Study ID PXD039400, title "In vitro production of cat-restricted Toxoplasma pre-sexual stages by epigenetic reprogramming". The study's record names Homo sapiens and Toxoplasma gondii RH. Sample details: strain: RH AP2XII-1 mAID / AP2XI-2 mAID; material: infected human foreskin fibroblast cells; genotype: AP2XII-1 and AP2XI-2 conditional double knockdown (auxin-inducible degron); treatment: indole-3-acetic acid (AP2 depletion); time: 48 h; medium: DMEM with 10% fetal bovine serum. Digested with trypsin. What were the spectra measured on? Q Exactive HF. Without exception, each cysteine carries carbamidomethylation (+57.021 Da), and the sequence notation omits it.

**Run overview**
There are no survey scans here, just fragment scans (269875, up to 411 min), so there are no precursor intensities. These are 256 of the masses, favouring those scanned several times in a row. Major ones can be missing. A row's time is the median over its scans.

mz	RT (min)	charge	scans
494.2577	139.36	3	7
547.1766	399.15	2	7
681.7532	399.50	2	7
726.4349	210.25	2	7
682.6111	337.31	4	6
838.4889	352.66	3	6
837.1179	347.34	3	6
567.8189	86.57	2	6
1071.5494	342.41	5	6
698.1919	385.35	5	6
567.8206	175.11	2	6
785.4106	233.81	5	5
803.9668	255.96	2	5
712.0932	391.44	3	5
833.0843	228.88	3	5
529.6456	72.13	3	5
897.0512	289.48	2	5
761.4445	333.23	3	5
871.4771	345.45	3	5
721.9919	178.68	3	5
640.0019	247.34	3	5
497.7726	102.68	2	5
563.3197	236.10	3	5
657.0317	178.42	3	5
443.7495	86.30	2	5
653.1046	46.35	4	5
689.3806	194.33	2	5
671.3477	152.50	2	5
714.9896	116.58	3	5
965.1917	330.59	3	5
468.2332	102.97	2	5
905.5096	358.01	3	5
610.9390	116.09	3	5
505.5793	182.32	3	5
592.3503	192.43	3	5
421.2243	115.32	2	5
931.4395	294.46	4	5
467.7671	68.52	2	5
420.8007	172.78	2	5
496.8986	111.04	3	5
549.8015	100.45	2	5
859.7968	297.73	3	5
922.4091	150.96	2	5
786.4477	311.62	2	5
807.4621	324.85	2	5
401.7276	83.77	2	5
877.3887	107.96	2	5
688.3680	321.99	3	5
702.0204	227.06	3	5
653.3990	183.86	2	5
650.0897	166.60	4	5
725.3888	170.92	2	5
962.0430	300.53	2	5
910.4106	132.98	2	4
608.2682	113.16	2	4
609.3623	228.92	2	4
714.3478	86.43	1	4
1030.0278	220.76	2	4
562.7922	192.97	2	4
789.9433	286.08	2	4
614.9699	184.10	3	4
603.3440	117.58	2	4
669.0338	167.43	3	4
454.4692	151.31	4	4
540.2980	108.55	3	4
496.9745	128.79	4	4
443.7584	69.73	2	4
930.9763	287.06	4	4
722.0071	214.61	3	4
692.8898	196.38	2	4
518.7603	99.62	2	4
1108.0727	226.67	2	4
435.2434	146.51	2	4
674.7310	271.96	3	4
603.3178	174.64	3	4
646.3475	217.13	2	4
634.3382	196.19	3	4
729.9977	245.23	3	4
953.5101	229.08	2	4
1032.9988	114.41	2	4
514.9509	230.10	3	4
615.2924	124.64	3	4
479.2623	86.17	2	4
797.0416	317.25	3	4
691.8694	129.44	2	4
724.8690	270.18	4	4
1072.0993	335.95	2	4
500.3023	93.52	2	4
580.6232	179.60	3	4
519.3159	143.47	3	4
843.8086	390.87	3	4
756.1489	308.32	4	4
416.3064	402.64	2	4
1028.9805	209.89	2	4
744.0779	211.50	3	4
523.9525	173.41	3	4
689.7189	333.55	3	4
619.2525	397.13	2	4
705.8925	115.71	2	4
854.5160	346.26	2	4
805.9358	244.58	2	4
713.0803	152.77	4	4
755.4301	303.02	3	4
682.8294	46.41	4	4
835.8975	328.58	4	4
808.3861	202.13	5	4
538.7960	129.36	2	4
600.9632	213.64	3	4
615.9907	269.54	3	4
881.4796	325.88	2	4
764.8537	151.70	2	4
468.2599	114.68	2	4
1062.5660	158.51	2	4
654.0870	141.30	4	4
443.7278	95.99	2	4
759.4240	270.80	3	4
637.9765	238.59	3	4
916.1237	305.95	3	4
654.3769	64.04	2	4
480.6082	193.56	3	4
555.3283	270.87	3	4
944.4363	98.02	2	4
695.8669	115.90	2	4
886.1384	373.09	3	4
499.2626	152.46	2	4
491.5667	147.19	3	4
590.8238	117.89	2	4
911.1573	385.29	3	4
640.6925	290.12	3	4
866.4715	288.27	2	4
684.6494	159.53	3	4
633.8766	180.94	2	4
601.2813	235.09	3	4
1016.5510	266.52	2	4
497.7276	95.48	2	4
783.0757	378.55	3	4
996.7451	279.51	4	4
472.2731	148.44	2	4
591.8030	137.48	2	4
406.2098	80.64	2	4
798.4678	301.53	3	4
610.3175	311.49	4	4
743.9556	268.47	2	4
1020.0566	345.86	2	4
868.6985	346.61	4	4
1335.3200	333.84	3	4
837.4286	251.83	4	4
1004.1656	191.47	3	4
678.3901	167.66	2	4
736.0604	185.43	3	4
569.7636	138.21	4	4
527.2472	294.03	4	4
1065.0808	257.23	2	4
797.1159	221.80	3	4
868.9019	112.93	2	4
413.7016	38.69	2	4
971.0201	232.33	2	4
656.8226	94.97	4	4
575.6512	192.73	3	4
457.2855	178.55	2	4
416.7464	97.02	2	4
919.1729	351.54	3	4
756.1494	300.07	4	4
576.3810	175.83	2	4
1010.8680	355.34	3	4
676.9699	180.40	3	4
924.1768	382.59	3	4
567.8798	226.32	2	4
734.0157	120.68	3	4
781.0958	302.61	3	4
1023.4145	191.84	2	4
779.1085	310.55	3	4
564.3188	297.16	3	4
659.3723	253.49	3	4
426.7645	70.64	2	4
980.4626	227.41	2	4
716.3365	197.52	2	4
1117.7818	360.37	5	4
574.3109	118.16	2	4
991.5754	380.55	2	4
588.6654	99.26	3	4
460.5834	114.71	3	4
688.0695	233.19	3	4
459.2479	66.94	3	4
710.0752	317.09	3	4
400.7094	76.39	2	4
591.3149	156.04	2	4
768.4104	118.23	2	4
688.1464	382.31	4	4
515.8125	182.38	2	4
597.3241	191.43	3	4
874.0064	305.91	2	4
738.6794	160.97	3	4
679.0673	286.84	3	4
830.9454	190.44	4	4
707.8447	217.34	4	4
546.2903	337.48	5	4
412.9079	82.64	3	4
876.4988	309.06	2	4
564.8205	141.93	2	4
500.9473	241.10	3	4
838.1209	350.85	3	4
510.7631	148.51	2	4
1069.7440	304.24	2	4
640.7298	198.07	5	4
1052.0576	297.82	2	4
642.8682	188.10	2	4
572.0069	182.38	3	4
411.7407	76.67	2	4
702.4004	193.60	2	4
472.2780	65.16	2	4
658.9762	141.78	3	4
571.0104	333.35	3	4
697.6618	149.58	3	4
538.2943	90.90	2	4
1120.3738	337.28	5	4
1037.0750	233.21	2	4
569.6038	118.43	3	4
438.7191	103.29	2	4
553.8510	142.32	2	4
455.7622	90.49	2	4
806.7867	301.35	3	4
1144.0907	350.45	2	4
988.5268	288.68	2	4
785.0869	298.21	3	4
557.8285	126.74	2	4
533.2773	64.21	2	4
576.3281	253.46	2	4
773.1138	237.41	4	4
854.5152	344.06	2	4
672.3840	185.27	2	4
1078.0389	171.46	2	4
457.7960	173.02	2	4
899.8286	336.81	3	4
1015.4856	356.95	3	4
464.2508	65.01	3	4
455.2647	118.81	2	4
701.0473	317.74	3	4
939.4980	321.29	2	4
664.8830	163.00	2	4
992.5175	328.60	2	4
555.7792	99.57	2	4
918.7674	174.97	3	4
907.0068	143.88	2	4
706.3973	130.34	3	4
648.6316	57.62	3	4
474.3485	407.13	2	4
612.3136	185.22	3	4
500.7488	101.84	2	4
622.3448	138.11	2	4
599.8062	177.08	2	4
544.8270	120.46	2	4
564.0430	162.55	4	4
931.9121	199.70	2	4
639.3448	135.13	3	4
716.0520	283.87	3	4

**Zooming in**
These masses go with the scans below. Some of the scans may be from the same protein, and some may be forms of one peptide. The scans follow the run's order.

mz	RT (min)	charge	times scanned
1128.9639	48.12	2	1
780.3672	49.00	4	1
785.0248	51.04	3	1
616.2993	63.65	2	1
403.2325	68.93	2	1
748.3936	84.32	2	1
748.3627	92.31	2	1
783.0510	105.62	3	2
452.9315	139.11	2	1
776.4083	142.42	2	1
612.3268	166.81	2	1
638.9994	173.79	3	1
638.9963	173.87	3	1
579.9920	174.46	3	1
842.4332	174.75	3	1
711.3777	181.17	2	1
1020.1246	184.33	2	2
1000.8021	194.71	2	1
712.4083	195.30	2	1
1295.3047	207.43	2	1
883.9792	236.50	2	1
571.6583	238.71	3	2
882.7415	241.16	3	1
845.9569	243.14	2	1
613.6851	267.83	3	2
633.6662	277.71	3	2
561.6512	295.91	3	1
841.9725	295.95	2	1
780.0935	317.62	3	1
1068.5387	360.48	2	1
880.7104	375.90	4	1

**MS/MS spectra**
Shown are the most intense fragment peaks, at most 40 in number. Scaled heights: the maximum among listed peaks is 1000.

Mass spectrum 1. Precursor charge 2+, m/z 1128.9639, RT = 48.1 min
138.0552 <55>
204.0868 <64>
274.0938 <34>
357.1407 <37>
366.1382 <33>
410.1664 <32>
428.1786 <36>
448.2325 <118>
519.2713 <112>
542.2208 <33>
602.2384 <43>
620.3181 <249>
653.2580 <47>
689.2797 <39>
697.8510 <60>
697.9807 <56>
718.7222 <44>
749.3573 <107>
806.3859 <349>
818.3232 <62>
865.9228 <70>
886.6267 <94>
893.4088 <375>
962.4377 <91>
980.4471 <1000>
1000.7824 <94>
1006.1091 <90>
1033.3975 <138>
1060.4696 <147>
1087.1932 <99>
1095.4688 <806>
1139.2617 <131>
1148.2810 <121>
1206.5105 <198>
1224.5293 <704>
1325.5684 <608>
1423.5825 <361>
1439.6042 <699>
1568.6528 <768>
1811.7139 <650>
Putative peptide: SEASAGGEENTEDSSGETACLR
Confidence in the match: 99%
Runners-up: -
Fragment matches: b4-H2O+ at 357.1407; b5-H2O+ at 428.1786; y3+ at 448.2325; y4+ at 519.2713; b7-H2O+ at 542.2208; y5+ at 620.3181; b8+ at 689.2797; y6+ at 749.3573; y7+ at 806.3859; b9+ at 818.3232; y8+ at 893.4088; y9-H2O+ at 962.4377; y9+ at 980.4471; b11+ at 1033.3975; y10+ at 1095.4688; y11-H2O+ at 1206.5105; y11+ at 1224.5293; y12+ at 1325.5684; y13+ at 1439.6042; y14+ at 1568.6528; y17+ at 1811.7139

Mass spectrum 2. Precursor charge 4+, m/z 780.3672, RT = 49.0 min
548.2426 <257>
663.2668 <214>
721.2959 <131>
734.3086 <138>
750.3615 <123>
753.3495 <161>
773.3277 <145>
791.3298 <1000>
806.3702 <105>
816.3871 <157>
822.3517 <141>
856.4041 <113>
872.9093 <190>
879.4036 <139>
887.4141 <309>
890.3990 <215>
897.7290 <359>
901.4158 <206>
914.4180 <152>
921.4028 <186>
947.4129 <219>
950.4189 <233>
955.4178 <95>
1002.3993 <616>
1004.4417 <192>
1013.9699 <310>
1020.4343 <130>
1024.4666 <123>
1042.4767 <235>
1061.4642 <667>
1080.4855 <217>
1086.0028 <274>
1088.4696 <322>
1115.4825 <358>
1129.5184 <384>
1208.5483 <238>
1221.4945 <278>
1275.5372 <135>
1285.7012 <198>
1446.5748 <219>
Putative peptide: TALSASTASASSGPQGPHAENATHAEASAGEPR
Confidence in the match: 90%
Runners-up: -
Fragment matches: y23+++ at 753.3495; y8+ at 816.3871; y17++ at 872.9093; y9+ at 887.4141; y18++ at 901.4158; y20++ at 1013.9699; y10+ at 1024.4666; y21++ at 1042.4767; y22++ at 1086.0028; y23++ at 1129.5184; y25++ at 1208.5483
Apparently also in the isolation window: GREPASCEDLCGGGVGADGGGSDR, 3+, precursor 779.33. Ions: y6+ at 548.2426; y7+ at 663.2668; y8+ at 734.3086; y9+ at 791.3298; y10+ at 890.3990; y11+ at 947.4129; b9+ at 1002.3993; y12+ at 1004.4417; y13+ at 1061.4642; b10+ at 1115.4825; y14+ at 1221.4945; b14+ at 1446.5748

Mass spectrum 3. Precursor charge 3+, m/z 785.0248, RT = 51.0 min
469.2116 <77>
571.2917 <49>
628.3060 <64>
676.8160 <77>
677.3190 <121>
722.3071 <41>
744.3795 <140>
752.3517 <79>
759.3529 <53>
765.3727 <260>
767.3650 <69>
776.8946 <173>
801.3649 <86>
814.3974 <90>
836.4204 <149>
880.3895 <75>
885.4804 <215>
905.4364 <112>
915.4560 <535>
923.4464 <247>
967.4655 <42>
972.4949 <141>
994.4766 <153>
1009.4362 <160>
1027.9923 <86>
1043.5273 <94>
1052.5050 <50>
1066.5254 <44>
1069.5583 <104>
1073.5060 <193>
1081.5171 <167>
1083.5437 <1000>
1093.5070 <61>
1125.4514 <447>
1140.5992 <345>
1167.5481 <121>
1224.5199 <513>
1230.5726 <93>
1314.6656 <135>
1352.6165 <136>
Putative peptide: AEAATDLEPSAESSASASSSNATAK
Confidence in the match: 90%
Runners-up: -
Fragment matches: y8+ at 765.3727; b8+ at 801.3649; y9+ at 836.4204; y10-H2O+ at 905.4364; y10+ at 923.4464; y11+ at 994.4766; y12+ at 1081.5171

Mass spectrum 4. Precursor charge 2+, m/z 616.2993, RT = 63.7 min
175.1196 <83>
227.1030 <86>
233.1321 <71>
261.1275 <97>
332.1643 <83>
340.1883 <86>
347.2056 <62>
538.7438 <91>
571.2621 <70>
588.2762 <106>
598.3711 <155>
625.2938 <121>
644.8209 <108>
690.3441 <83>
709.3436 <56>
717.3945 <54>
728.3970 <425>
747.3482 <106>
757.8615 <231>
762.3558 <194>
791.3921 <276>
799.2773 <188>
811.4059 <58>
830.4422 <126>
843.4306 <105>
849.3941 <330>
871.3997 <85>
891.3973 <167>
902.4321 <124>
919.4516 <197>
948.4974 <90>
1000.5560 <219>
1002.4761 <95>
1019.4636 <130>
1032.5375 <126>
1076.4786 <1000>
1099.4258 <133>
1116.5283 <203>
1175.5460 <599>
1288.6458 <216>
Putative peptide: DPGIPNSCPFK
Confidence in the match: 45%
Runners-up: PRSGSEEQWR 15%
Fragment matches (top candidate): y7+ at 849.3941; y9-NH3+ at 1002.4761; y10+ at 1116.5283
Apparently also in the isolation window: M(ox)LAPEIVGQEHYDTAR, 3+, precursor 615.97. Ions: y1+ at 175.1196; b2+ at 261.1275; b3+ at 332.1643; y3+ at 347.2056; y5+ at 625.2938; y6+ at 762.3558; y7+ at 891.3973; y9+ at 1076.4786; y10+ at 1175.5460

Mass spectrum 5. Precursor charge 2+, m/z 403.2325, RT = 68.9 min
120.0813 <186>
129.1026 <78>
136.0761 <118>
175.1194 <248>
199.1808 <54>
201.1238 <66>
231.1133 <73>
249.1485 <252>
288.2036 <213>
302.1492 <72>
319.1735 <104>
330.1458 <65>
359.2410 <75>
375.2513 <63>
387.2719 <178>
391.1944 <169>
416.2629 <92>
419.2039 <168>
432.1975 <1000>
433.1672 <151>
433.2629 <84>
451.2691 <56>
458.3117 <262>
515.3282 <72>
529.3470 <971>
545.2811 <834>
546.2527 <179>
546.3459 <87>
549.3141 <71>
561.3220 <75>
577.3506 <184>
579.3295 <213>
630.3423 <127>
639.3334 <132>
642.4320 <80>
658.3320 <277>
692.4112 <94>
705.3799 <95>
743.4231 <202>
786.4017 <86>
Putative peptide: EFAAVLR
Confidence in the match: 95%
Runners-up: -
Fragment matches: imm. F at 120.0813; y1+ at 175.1194; y2+ at 288.2036; b3-H2O+ at 330.1458; y3+ at 387.2719; y4+ at 458.3117; y5+ at 529.3470

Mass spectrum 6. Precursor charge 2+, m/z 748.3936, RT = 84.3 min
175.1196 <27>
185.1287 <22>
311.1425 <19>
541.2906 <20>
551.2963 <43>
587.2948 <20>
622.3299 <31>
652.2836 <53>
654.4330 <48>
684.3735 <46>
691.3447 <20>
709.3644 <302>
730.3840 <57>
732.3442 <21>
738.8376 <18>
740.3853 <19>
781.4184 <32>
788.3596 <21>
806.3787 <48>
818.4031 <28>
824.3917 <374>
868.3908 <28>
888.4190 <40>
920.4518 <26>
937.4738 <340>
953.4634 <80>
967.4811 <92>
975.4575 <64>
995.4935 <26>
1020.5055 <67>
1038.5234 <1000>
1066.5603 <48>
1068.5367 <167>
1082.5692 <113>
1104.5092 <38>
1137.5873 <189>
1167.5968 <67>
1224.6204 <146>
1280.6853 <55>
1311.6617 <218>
Putative peptide: LASSVTLDSATFQR
Confidence in the match: 99%
Runners-up: -
Fragment matches: y1+ at 175.1196; b2+ at 185.1287; y4+ at 551.2963; y5+ at 622.3299; y6-H2O+ at 691.3447; y6+ at 709.3644; y7-H2O+ at 806.3787; y7+ at 824.3917; y8-NH3+ at 920.4518; y8+ at 937.4738; y9-H2O+ at 1020.5055; y9+ at 1038.5234; y10+ at 1137.5873; y11+ at 1224.6204; y12+ at 1311.6617

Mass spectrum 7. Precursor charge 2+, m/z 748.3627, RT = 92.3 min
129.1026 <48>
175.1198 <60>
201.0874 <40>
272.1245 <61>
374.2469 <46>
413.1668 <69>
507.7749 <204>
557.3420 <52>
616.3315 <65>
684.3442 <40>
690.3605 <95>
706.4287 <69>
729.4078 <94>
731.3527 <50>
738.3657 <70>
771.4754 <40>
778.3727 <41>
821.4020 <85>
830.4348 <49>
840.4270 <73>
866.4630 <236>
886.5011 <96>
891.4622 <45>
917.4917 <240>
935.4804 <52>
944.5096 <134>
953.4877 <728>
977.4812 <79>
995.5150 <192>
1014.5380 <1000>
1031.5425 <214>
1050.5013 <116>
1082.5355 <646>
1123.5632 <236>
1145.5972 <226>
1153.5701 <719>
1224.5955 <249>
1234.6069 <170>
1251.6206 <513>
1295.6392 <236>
Putative peptide: AEAAAESCSAFILR
Confidence in the match: 90%
Runners-up: -
Fragment matches: y1+ at 175.1198; b2+ at 201.0874; b3+ at 272.1245; int FIL at 374.2469; y6+ at 706.4287; y7+ at 866.4630; y8-H2O+ at 935.4804; y8+ at 953.4877; y9+ at 1082.5355; y10+ at 1153.5701; y11+ at 1224.5955; y12+ at 1295.6392

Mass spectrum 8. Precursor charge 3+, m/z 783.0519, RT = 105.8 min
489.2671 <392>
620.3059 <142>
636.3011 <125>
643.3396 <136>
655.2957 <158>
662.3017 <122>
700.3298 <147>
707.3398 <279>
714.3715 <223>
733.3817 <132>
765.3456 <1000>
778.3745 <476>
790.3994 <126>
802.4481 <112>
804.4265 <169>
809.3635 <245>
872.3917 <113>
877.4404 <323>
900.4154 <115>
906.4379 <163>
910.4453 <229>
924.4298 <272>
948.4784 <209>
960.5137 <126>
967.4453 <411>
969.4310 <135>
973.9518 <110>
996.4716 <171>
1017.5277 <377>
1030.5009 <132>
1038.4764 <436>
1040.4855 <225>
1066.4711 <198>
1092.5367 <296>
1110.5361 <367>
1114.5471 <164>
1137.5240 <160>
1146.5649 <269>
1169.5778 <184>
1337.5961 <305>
Putative peptide: SSLVNALTHSCSAAAVAAM(ox)PGSTK
Confidence in the match: 90%
Runners-up: -
Fragment matches: y5+ at 489.2671; y6+ at 636.3011; y7-CH4SO+ at 643.3396; b14++ at 700.3298; y7+ at 707.3398; y8-CH4SO+ at 714.3715; y8+ at 778.3745; y9+ at 877.4404; y10+ at 948.4784; y21++ at 1030.5009; y14+ at 1337.5961
Apparently also in the isolation window: TYGVEGGLTQLASDR, 2+, precursor 783.90. Ions: y7+ at 790.3994; y9+ at 960.5137; y10+ at 1017.5277; y11+ at 1146.5649

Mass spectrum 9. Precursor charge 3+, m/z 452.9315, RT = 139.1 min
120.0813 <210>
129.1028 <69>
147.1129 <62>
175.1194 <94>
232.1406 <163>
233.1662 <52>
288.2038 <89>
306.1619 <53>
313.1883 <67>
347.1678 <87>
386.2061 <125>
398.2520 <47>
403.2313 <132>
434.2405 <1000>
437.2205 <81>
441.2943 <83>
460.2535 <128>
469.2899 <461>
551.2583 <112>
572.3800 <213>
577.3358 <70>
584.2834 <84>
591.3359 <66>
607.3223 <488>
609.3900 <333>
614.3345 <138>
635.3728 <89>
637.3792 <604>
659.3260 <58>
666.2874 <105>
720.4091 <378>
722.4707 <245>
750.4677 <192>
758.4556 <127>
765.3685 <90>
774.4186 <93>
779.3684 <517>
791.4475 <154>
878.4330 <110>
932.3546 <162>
Putative peptide: RGALAPALFLDGR
Confidence in the match: 99%
Runners-up: -
Fragment matches: imm. F at 120.0813; y1+ at 175.1194; y2+ at 232.1406; int GALA at 313.1883; y3+ at 347.1678; b4+ at 398.2520; a5+ at 441.2943; y4+ at 460.2535; b5+ at 469.2899; y5+ at 607.3223; a7+ at 609.3900; b7+ at 637.3792; y6+ at 720.4091; a8+ at 722.4707; b8+ at 750.4677; y7-NH3+ at 774.4186; y7+ at 791.4475

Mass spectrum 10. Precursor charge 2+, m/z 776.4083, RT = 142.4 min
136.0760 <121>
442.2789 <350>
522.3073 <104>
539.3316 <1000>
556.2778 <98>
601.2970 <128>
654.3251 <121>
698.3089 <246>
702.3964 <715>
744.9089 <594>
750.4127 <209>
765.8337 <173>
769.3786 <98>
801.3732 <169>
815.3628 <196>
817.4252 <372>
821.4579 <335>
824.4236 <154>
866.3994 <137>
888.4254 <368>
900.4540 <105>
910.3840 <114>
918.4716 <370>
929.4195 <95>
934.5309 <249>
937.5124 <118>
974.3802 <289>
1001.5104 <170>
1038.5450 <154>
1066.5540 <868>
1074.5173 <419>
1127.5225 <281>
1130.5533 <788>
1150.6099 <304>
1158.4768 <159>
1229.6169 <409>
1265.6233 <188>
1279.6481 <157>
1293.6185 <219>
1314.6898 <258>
Putative peptide: LSAESEIATLYTPR as its M+1 isotope
Confidence in the match: 80%
Runners-up: -
Fragment matches: imm. Y at 136.0760; y6+ at 750.4127; y7+ at 821.4579; y8+ at 934.5309; y10+ at 1150.6099; b12+ at 1279.6481

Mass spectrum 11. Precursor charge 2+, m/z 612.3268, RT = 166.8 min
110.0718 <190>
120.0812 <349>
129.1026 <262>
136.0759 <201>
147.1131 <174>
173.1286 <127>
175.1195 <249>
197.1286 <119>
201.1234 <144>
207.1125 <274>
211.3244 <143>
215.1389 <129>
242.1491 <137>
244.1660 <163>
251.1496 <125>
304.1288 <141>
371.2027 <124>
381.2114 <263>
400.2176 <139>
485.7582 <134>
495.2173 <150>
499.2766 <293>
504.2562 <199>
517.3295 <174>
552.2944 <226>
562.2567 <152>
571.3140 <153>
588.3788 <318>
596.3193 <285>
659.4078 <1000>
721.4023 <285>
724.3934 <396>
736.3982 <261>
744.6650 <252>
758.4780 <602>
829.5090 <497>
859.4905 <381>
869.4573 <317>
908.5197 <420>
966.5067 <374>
Putative peptide: SFCAVAASLGLK
Confidence in the match: 99%
Runners-up: -
Fragment matches: imm. F at 120.0812; y1-H2O+ at 129.1026; y1+ at 147.1131; a2+ at 207.1125; int AVA at 242.1491; y5+ at 517.3295; y6+ at 588.3788; y7+ at 659.4078; y8+ at 758.4780; y9+ at 829.5090

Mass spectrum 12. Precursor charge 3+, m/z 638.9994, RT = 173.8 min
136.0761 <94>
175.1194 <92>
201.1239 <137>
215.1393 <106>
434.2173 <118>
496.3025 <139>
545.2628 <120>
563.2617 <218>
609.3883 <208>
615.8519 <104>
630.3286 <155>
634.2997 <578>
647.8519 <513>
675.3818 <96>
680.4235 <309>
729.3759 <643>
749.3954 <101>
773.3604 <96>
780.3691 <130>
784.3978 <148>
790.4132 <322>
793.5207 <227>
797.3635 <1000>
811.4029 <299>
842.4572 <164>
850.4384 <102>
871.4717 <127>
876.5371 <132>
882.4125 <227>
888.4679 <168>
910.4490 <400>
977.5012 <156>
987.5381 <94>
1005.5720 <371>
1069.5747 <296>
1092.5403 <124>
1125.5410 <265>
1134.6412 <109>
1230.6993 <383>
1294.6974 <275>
Putative peptide: LEGFSSPQEM(ox)LALLAHR
Confidence in the match: 90%
Runners-up: -
Fragment matches: y1+ at 175.1194; a2+ at 215.1393; y4+ at 496.3025; y5+ at 609.3883; y11-CH4SO++ at 615.8519; y11++ at 647.8519; y6+ at 680.4235; y9+ at 1069.5747; y11-CH4SO+ at 1230.6993; y11+ at 1294.6974

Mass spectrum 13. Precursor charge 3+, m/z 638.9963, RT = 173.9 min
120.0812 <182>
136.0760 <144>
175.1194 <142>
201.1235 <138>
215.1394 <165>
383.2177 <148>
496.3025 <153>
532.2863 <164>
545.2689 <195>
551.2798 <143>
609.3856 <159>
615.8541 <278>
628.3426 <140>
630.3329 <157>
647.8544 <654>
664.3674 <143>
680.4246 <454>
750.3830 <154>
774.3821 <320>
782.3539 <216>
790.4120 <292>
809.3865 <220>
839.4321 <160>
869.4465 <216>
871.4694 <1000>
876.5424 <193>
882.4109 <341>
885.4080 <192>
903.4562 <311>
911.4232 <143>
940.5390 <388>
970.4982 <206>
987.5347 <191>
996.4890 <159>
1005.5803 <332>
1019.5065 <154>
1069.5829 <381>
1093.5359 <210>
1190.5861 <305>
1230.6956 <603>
Same precursor as scan 12 and at about the same time. The peaks in common include that scan's y1+, y4+, y5+, y6+, y9+ and y11++.
Putative peptide: LEGFSSPQEM(ox)LALLAHR
Confidence in the match: 99%
Runners-up: -
Fragment matches: imm. F at 120.0812; y1+ at 175.1194; a2+ at 215.1394; y3+ at 383.2177; y4+ at 496.3025; y5+ at 609.3856; y11-CH4SO++ at 615.8541; y11++ at 647.8544; y6+ at 680.4246; y8-CH4SO+ at 876.5424; y8+ at 940.5390; y9+ at 1069.5829; y11-CH4SO+ at 1230.6956

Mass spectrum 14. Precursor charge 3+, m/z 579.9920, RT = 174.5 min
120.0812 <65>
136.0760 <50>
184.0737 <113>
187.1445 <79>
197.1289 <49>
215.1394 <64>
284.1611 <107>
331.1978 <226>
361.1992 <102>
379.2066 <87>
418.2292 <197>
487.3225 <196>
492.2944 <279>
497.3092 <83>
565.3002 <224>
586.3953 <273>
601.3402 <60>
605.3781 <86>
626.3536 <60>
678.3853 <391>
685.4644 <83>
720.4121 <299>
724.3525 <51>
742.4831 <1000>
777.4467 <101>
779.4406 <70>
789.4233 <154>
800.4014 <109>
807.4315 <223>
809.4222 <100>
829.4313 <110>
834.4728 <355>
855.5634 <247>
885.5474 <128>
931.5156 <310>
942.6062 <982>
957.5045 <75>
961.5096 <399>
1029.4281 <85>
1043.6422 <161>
Putative peptide: HIQLIDSPGVLFSPSK
Confidence in the match: 99%
Runners-up: -
Fragment matches: imm. F at 120.0812; y3+ at 331.1978; b3-H2O+ at 361.1992; b3+ at 379.2066; y4+ at 418.2292; b4+ at 492.2944; y5+ at 565.3002; b5+ at 605.3781; y6+ at 678.3853; b6+ at 720.4121; y7+ at 777.4467; a7+ at 779.4406; b7-H2O+ at 789.4233; b7+ at 807.4315; y8+ at 834.4728; y9+ at 931.5156; b9+ at 961.5096
Apparently also in the isolation window: LTSLGVVGALVK, 2+, precursor 578.87. Ions: b2+ at 215.1394; y5+ at 487.3225; y6+ at 586.3953; y7+ at 685.4644; y8+ at 742.4831; y9+ at 855.5634; y11+ at 1043.6422

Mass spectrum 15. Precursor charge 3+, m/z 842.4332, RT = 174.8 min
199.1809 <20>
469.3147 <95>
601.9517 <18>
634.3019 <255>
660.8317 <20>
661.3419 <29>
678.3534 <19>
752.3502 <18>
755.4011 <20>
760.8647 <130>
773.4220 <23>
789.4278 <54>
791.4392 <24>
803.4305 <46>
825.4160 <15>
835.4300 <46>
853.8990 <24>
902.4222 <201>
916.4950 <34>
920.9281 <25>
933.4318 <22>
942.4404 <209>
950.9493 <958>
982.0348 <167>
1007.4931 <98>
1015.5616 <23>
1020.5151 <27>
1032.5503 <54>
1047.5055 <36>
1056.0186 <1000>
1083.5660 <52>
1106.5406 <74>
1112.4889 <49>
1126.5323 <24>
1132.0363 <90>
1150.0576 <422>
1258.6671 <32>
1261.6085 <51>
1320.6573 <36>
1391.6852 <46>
Putative peptide: ILSTPLPPADELESSADRELSER
Confidence in the match: 90%
Runners-up: -
Fragment matches: a2+ at 199.1809; y13-NH3++ at 752.3502; y13++ at 760.8647; y6+ at 789.4278; y15++ at 853.8990; y16++ at 902.4222; y17-NH3++ at 942.4404; y17++ at 950.9493; y18++ at 1007.4931; y19-NH3++ at 1047.5055; y19++ at 1056.0186; y20++ at 1106.5406; y21++ at 1150.0576; y12+ at 1391.6852

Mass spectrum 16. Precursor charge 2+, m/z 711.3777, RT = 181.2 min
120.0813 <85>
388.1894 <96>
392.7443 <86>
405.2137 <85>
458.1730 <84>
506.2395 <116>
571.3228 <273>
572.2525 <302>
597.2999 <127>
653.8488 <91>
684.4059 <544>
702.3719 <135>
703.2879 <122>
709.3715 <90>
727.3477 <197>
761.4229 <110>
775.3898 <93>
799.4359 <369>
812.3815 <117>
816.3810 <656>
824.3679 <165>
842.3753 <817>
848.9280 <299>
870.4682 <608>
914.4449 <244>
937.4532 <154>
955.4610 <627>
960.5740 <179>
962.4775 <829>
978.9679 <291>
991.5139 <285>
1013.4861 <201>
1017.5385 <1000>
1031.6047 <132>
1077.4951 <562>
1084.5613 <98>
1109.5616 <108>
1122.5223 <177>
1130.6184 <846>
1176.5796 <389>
Putative peptide: QYLFADLPVEAR
Confidence in the match: 99%
Runners-up: -
Fragment matches: imm. F at 120.0813; b3-NH3+ at 388.1894; b3+ at 405.2137; y5+ at 571.3228; y6+ at 684.4059; p-H2O++ at 702.3719; y7+ at 799.4359; y8+ at 870.4682; y9+ at 1017.5385; y10+ at 1130.6184; b10+ at 1176.5796

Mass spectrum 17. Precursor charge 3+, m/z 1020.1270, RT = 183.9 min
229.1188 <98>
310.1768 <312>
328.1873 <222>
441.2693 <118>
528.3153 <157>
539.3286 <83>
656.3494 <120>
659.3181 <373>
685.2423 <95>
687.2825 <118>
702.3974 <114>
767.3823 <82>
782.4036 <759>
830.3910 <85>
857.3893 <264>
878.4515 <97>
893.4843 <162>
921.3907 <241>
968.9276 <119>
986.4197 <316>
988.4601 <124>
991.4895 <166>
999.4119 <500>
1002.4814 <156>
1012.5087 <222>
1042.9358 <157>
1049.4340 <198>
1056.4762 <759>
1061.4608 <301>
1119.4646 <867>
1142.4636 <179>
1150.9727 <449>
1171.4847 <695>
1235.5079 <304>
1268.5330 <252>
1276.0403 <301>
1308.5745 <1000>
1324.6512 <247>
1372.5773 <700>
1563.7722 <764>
Putative peptide: unknown

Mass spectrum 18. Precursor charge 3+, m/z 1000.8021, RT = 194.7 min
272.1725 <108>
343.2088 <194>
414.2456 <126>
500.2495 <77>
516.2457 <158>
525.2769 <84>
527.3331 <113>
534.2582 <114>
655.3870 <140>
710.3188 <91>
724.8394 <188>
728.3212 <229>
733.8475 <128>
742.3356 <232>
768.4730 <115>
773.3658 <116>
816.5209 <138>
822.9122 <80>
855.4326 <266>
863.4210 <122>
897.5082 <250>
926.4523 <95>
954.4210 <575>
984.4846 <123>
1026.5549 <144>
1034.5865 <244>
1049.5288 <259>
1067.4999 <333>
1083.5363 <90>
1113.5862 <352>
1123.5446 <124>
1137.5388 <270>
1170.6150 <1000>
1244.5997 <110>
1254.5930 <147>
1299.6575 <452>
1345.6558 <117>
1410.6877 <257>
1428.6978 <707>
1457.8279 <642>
Putative peptide: no confident match

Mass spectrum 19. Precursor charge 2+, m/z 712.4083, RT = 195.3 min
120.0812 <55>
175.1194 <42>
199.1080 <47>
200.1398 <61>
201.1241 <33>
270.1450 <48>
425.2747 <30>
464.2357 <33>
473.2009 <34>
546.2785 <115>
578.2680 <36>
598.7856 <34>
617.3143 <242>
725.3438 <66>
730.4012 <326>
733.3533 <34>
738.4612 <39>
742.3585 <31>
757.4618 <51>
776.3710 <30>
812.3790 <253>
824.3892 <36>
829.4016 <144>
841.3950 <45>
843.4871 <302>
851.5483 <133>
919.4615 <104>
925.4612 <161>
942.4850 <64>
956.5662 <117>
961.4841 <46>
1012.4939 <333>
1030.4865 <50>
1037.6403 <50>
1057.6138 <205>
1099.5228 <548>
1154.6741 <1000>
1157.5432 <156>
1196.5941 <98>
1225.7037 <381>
Putative peptide: TPAPTLLLAGGAWR
Confidence in the match: 99%
Runners-up: -
Fragment matches: y1+ at 175.1194; b2+ at 199.1080; b3+ at 270.1450; int PTLL at 425.2747; y5+ at 546.2785; y6+ at 617.3143; y7+ at 730.4012; y8+ at 843.4871; y9+ at 956.5662; y10+ at 1057.6138; y11+ at 1154.6741; y12+ at 1225.7037
Apparently also in the isolation window: IDPSSLSFNMWK, 2+, precursor 712.85. Ions: y3+ at 464.2357; y5+ at 725.3438; y6+ at 812.3790; y7+ at 925.4612; y8+ at 1012.4939; y9+ at 1099.5228

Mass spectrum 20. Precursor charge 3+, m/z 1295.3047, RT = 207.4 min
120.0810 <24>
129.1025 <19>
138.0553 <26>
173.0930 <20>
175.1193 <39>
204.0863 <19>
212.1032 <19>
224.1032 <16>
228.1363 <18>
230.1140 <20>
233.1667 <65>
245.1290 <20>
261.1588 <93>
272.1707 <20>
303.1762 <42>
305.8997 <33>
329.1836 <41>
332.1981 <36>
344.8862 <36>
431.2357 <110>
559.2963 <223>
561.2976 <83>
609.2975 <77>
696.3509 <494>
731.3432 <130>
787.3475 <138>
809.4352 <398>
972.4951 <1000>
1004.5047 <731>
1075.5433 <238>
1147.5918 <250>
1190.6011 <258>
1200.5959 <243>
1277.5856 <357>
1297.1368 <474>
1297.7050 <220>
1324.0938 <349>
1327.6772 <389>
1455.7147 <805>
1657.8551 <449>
Putative peptide: FLATQVENDEAAGASPFAYELTTQQQVYLHQQQR as its M+2 isotope
Confidence in the match: 85%
Runners-up: -
Fragment matches: imm. F at 120.0810; int AT at 173.0930; y1+ at 175.1193; int TQ-H2O at 212.1032; int TQ at 230.1140; a2+ at 233.1667; int PF at 245.1290; b2+ at 261.1588; y2+ at 303.1762; int TQV at 329.1836; b3+ at 332.1981; y3+ at 431.2357; y4+ at 559.2963; b5+ at 561.2976; y5+ at 696.3509; y6+ at 809.4352; y7+ at 972.4951; y22++ at 1297.1368; y10+ at 1327.6772; y13+ at 1657.8551

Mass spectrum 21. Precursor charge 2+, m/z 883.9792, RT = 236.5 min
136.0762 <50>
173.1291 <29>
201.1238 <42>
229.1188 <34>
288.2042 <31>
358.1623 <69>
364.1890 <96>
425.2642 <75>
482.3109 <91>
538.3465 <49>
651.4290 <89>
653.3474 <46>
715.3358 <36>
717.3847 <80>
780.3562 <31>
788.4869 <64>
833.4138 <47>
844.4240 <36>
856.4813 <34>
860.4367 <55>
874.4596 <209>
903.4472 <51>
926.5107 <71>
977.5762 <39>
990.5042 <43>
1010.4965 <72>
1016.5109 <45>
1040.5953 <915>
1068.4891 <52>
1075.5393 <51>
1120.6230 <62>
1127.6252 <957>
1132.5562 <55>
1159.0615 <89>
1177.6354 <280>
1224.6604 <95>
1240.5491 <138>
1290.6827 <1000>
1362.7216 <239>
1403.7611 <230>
Putative peptide: SLYLYSPSFQVPLPR
Confidence in the match: 90%
Runners-up: -
Fragment matches: imm. Y at 136.0762; a2+ at 173.1291; b2+ at 201.1238; b3+ at 364.1890; y4+ at 482.3109; y8-NH3+ at 926.5107; y9+ at 1040.5953; y10+ at 1127.6252; y11+ at 1290.6827; y12+ at 1403.7611

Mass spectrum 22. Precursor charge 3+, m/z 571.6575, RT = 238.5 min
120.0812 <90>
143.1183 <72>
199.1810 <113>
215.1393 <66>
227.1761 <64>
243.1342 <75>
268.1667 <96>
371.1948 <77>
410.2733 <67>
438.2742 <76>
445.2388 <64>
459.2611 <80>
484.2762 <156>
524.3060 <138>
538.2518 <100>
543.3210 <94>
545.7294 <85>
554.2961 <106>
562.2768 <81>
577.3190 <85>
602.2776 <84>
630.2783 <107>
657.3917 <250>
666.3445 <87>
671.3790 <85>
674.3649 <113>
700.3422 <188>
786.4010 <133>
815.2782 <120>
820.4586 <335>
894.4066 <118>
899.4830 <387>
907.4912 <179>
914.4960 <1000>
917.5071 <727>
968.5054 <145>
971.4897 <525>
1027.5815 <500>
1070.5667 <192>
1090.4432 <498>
Putative peptide: EQLQALIPYVLNPSK
Confidence in the match: 90%
Runners-up: -
Fragment matches: b3+ at 371.1948; y4+ at 445.2388; y8++ at 459.2611; y6+ at 657.3917; b6-NH3+ at 666.3445; y7+ at 820.4586; y8-H2O+ at 899.4830; y8+ at 917.5071

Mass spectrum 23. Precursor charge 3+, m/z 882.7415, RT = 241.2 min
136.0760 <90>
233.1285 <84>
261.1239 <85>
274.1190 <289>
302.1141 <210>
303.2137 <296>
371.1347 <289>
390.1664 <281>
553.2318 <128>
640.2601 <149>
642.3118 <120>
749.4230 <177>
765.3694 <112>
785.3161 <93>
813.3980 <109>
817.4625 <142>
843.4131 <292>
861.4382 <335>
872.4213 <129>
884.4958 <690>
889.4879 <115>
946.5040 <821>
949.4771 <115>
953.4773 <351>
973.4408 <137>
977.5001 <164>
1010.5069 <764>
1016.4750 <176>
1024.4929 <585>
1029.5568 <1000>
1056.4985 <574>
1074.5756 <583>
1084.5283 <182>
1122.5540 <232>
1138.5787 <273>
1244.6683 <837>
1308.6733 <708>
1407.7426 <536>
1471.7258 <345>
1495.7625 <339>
Putative peptide: DWSFPYEYSYGLQGGM(ox)AFLDKR
Confidence in the match: 90%
Runners-up: -
Fragment matches: imm. Y at 136.0760; a2+ at 274.1190; b2+ at 302.1141; y2+ at 303.2137; b3-H2O+ at 371.1347; int PYE at 390.1664; int PYEY at 553.2318; int PYEYS at 640.2601; y6+ at 749.4230; y8-CH4SO+ at 889.4879; y9-CH4SO+ at 946.5040; y8+ at 953.4773; y9+ at 1010.5069; y10+ at 1138.5787; y12-CH4SO+ at 1244.6683; y12+ at 1308.6733; y13-CH4SO+ at 1407.7426; y13+ at 1471.7258

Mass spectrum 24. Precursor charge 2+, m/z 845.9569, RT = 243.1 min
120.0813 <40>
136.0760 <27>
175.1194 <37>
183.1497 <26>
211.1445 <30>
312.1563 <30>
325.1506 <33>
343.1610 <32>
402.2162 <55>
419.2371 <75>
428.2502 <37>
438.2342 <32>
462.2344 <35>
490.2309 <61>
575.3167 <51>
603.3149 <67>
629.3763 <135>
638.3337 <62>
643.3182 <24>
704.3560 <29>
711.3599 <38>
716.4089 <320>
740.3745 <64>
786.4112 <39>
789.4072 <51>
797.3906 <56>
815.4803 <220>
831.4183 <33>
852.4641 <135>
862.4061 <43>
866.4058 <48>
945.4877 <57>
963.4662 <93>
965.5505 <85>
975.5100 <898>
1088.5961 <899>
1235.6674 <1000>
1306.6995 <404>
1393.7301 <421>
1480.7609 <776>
Putative peptide: LPSSAFLCVSPIPFR
Confidence in the match: 99%
Runners-up: -
Fragment matches: imm. F at 120.0813; y1+ at 175.1194; a2+ at 183.1497; b2+ at 211.1445; int PSSA at 343.1610; y3-NH3+ at 402.2162; y3+ at 419.2371; b5-H2O+ at 438.2342; int PSSAF at 490.2309; a6+ at 575.3167; b6+ at 603.3149; y5+ at 629.3763; b7+ at 716.4089; y14++ at 789.4072; y7+ at 815.4803; b9+ at 975.5100; y9+ at 1088.5961; y10+ at 1235.6674; y11+ at 1306.6995; y12+ at 1393.7301; y13+ at 1480.7609

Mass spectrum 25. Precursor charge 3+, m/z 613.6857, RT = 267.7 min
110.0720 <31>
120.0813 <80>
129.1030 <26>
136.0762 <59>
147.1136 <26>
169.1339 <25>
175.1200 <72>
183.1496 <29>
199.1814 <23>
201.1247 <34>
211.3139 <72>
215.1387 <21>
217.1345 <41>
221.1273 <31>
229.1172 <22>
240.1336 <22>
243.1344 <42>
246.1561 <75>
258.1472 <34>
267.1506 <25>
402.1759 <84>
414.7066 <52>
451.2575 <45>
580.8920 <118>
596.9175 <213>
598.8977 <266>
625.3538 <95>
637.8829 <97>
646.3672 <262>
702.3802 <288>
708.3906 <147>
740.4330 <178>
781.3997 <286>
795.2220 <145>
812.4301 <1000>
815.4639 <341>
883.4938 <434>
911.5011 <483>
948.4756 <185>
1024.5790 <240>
Putative peptide: RVLQEADVIIEVLDAR
Confidence in the match: 90%
Runners-up: -
Fragment matches: y1+ at 175.1200; int EV-CO at 201.1247; int IE-CO at 215.1387; int EV at 229.1172; int IE at 243.1344; y2+ at 246.1561; b11-NH3++ at 625.3538; y6+ at 702.3802; b7+ at 812.4301; y7+ at 815.4639; b8+ at 911.5011; b9+ at 1024.5790

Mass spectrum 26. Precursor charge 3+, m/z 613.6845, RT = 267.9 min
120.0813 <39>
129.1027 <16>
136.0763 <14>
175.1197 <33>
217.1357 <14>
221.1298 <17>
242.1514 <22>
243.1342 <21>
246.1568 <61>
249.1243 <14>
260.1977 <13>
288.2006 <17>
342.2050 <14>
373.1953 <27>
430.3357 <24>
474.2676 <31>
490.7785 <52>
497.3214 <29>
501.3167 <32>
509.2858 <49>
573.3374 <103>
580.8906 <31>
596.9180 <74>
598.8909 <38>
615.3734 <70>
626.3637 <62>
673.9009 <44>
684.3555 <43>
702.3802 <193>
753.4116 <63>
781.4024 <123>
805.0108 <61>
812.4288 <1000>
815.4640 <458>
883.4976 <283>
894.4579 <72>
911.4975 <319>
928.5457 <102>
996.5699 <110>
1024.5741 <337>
Same precursor as scan 25 and at about the same time. Shared peaks include scan 25's b7+, b8+, b9+, y1+, y2+, y6+ and y7+.
Putative peptide: RVLQEADVIIEVLDAR
Confidence in the match: 99%
Runners-up: -
Fragment matches: y1+ at 175.1197; int LQ at 242.1514; int IE at 243.1342; y2+ at 246.1568; int IEV at 342.2050; y4+ at 474.2676; b4+ at 497.3214; y5+ at 573.3374; b5+ at 626.3637; y6+ at 702.3802; b7+ at 812.4288; y7+ at 815.4640; a8+ at 883.4976; b8+ at 911.4975; y8+ at 928.5457; b9+ at 1024.5741

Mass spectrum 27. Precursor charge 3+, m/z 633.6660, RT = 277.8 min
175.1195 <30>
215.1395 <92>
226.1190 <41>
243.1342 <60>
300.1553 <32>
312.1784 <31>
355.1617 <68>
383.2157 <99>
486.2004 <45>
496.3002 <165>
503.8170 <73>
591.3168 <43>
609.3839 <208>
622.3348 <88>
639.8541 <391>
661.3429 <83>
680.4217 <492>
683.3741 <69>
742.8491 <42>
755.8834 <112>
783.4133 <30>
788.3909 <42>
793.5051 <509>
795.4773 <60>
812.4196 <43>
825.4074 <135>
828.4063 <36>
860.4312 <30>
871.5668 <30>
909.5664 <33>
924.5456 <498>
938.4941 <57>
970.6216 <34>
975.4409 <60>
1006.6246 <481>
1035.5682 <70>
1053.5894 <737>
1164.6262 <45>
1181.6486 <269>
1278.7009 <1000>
Against scan 13, this peptide measures about 15.99 Da lighter. The peaks in common include scan 13's y1+, y3+, y4+, y5+ and y6+. Shifted by that mass, divided by the ion's charge: scan 13's y8+ to 924.5456, y9+ to 1053.5894, y11++ to 639.8541.
Putative peptide: LEGFSSPQEMLALLAHR
Confidence in the match: 99%
Runners-up: -
Fragment matches: y1+ at 175.1195; a2+ at 215.1395; int PQ at 226.1190; b2+ at 243.1342; b3+ at 300.1553; y2+ at 312.1784; int PQE at 355.1617; y3+ at 383.2157; int PQEM at 486.2004; y4+ at 496.3002; y5+ at 609.3839; y11++ at 639.8541; y6+ at 680.4217; y12++ at 683.3741; y7+ at 793.5051; y8+ at 924.5456; b9+ at 975.4409; y9+ at 1053.5894; y10-NH3+ at 1164.6262; y10+ at 1181.6486; y11+ at 1278.7009

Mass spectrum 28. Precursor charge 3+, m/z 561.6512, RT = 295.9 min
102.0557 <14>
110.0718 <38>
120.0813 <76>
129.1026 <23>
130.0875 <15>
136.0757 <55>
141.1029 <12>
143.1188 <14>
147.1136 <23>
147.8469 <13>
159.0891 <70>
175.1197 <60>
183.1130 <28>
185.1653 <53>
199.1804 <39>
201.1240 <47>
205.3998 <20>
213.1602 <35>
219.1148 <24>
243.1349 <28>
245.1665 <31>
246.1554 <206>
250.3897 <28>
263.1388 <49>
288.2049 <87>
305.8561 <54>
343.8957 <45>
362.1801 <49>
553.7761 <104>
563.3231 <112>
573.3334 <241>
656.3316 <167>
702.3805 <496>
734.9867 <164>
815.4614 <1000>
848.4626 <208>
Relative to scan 26, this peptide measures about 156.10 Da lighter. Shared peaks include scan 26's y1+, y2+, y5+, y6+ and y7+. Shifted by that mass: that scan's b7+ to 656.3316 (b6+ here).
Putative peptide: VLQEADVIIEVLDAR
Confidence in the match: 99%
Runners-up: -
Fragment matches: imm. E at 102.0557; y1+ at 175.1197; a2+ at 185.1653; b2+ at 213.1602; int IE at 243.1349; y2+ at 246.1554; y5+ at 573.3334; b6+ at 656.3316; y6+ at 702.3805; y7+ at 815.4614

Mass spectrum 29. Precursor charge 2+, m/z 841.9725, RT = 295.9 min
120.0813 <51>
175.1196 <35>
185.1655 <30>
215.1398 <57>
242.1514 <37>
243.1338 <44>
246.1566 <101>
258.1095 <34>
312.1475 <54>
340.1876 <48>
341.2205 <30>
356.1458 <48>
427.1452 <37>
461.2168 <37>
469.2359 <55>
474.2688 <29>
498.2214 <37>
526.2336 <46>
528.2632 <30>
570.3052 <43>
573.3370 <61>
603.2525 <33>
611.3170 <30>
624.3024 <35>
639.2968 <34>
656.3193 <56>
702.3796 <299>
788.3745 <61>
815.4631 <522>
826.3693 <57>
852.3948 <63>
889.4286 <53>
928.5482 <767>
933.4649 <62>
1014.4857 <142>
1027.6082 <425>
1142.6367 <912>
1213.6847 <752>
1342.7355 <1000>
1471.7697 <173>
The same neutral mass as scan 28, in a different charge state and at about the same time. The peaks in common include scan 28's b6+, y1+, y2+, y5+, y6+ and y7+.
Putative peptide: VLQEADVIIEVLDAR
Confidence in the match: 99%
Runners-up: -
Fragment matches: y1+ at 175.1196; a2+ at 185.1655; int IE-CO at 215.1398; int LQ at 242.1514; int IE at 243.1338; y2+ at 246.1566; int QE at 258.1095; b3+ at 341.2205; y4+ at 474.2688; y5+ at 573.3370; b6-NH3+ at 639.2968; b6+ at 656.3193; y6+ at 702.3796; y7+ at 815.4631; y8+ at 928.5482; y9+ at 1027.6082; y10+ at 1142.6367; y11+ at 1213.6847; y12+ at 1342.7355

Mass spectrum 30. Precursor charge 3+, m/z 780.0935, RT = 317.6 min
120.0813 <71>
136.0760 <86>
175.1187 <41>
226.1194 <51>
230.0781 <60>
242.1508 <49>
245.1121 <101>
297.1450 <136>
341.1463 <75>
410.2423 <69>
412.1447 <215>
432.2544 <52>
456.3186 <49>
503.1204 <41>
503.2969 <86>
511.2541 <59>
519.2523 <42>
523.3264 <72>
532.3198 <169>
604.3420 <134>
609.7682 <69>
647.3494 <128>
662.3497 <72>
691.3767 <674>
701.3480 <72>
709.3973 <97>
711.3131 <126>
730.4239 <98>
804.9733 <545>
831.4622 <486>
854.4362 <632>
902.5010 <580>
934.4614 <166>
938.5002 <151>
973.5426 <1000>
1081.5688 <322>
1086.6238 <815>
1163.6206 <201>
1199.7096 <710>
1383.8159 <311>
Putative peptide: no reliable match

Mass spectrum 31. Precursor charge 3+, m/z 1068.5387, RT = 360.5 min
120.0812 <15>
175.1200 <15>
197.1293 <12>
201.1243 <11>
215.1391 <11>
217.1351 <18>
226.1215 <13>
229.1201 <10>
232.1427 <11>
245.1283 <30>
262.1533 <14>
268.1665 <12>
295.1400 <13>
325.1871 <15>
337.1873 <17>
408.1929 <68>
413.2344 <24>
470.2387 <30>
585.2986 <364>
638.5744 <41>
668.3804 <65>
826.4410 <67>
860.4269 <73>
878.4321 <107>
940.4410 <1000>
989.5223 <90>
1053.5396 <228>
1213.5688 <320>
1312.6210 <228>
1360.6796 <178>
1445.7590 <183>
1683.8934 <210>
Putative peptide: TVLGAIADTFGPVAAPFYVVCLPEEPPESR as its M+1 isotope
Confidence in the match: 90%
Runners-up: -
Fragment matches: imm. F at 120.0812; y1+ at 175.1200; int PV at 197.1293; b2+ at 201.1243; y2-NH3+ at 245.1283; y2+ at 262.1533; int PVA at 268.1665; int GPVA at 325.1871; int PFY at 408.1929; y4-H2O+ at 470.2387; y5+ at 585.2986; y8+ at 940.4410; b10+ at 989.5223; y9+ at 1053.5396; y10+ at 1213.5688; y11+ at 1312.6210

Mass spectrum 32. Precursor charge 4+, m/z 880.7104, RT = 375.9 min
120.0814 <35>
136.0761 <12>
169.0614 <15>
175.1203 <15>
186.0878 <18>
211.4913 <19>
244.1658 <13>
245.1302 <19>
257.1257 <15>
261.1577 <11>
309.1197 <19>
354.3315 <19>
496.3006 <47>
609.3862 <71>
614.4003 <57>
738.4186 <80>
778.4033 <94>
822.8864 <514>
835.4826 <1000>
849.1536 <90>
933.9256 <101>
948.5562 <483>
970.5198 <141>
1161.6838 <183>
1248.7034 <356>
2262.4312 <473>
Putative peptide: GQASAPFSLFQHLPAEDFDIVSNVLPELALHR as its M+1 isotope
Confidence in the match: 90%
Runners-up: -
Fragment matches: imm. F at 120.0814; b2-NH3+ at 169.0614; y1+ at 175.1203; b2+ at 186.0878; int PF at 245.1302; b3+ at 257.1257; y4+ at 496.3006; y5+ at 609.3862; y6+ at 738.4186; y7+ at 835.4826; y8+ at 948.5562; y10+ at 1161.6838; y11+ at 1248.7034

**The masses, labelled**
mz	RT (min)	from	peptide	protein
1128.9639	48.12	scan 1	SEASAGGEENTEDSSGETACLR	mRNA (guanine-N(7))-methyltransferase (B9Q401)
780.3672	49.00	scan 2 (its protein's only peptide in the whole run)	TALSASTASASSGPQGPHAENATHAEASAGEPR	H/ACA ribonucleoprotein complex non-core subunit NAF1 (A0A7J6KD66) (rests on one peptide)
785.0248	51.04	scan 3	AEAATDLEPSAESSASASSSNATAK	GTPase domain containing protein (A0A0F7UUE0)
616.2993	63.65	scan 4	DPGIPNSCPFK (only a guess)	GTPase domain containing protein (A0A0F7UUE0), if the peptide is right
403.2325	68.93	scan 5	EFAAVLR	Beta-adaptin-like protein, putative (A0A0F7V6L4)
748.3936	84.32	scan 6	LASSVTLDSATFQR	Beta-adaptin-like protein, putative (A0A0F7V6L4)
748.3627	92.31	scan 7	AEAAAESCSAFILR	GTPase domain containing protein (A0A0F7UUE0)
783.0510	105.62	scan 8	SSLVNALTHSCSAAAVAAM(ox)PGSTK	GTPase domain containing protein (A0A0F7UUE0)
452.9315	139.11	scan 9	RGALAPALFLDGR	Beta-adaptin-like protein, putative (A0A0F7V6L4)
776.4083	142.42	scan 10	LSAESEIATLYTPR as its M+1 isotope (uncertain)	mRNA (guanine-N(7))-methyltransferase (B9Q401), if the peptide is right
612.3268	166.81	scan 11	SFCAVAASLGLK	mRNA (guanine-N(7))-methyltransferase (B9Q401)
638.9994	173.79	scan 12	LEGFSSPQEM(ox)LALLAHR	GTPase domain containing protein (A0A0F7UUE0)
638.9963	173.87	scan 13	LEGFSSPQEM(ox)LALLAHR	GTPase domain containing protein (A0A0F7UUE0)
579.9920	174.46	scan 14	HIQLIDSPGVLFSPSK	GTPase domain containing protein (A0A0F7UUE0)
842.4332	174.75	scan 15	ILSTPLPPADELESSADRELSER	Beta-adaptin-like protein, putative (A0A0F7V6L4)
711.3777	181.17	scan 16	QYLFADLPVEAR	mRNA (guanine-N(7))-methyltransferase (B9Q401)
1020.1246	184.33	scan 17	unknown	-
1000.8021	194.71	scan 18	unknown	-
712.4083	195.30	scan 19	TPAPTLLLAGGAWR	mRNA (guanine-N(7))-methyltransferase (B9Q401)
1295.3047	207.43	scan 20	FLATQVENDEAAGASPFAYELTTQQQVYLHQQQR as its M+2 isotope	GTPase domain containing protein (A0A0F7UUE0)
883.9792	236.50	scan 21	SLYLYSPSFQVPLPR	RNA polymerase II associated Paf1 complex component PAF1 (B6KHH8)
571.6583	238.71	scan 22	EQLQALIPYVLNPSK	ATL3
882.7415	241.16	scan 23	DWSFPYEYSYGLQGGM(ox)AFLDKR	ATL3
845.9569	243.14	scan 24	LPSSAFLCVSPIPFR	Beta-adaptin-like protein, putative (A0A0F7V6L4)
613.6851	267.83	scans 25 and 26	RVLQEADVIIEVLDAR	GTPase domain containing protein (A0A0F7UUE0)
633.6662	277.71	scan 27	LEGFSSPQEMLALLAHR	GTPase domain containing protein (A0A0F7UUE0)
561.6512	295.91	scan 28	VLQEADVIIEVLDAR	GTPase domain containing protein (A0A0F7UUE0)
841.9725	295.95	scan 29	VLQEADVIIEVLDAR	GTPase domain containing protein (A0A0F7UUE0)
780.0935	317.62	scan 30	unknown	-
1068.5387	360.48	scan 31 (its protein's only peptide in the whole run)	TVLGAIADTFGPVAAPFYVVCLPEEPPESR as its M+1 isotope	H/ACA ribonucleoprotein complex non-core subunit NAF1 (A0A7J6KD66) (rests on one peptide)
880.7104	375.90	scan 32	GQASAPFSLFQHLPAEDFDIVSNVLPELALHR as its M+1 isotope	RNA polymerase II associated Paf1 complex component PAF1 (B6KHH8)

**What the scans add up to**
- Scans 1, 11, 16 and 19: 4 peptides of mRNA (guanine-N(7))-methyltransferase (BN1205_020250, B9Q401, Toxoplasma gondii). These scans cover residues 588-609, 656-669, 1047-1058 and 1096-1107 of its 1287 residues. Scan 10 may belong here too.
- Scans 2 and 31: 2 peptides of H/ACA ribonucleoprotein complex non-core subunit NAF1 (TGRH88_014250, A0A7J6KD66, Toxoplasma gondii). These scans cover residues 244-276 and 394-423 of its 986 residues.
- Scans 3, 7, 8, 12, 13, 14, 20, 25, 26, 27, 28 and 29: 8 peptides of GTPase domain containing protein (BN1205_045930, A0A0F7UUE0, Toxoplasma gondii). These scans cover residues 133-166, 174-189, 307-331, 347-370, 380-395, 420-433 and 466-482 of its 702 residues. Scan 4 may belong here too.
- Scans 5, 6, 9, 15 and 24: 5 peptides of Beta-adaptin-like protein, putative (BN1205_080390, A0A0F7V6L4, Toxoplasma gondii). These scans cover residues 584-606, 620-634, 648-660, 766-779 and 896-902 of its 918 residues.
- Scans 21 and 32: 2 peptides of RNA polymerase II associated Paf1 complex component PAF1 (BN1205_002160, B6KHH8, Toxoplasma gondii). These scans cover residues 47-61 and 175-206 of its 578 residues.
- Scans 22 and 23: 2 peptides of Atlastin-3 (ATL3, Q6DD88, Homo sapiens). These scans cover residues 214-235 and 291-305 of its 541 residues.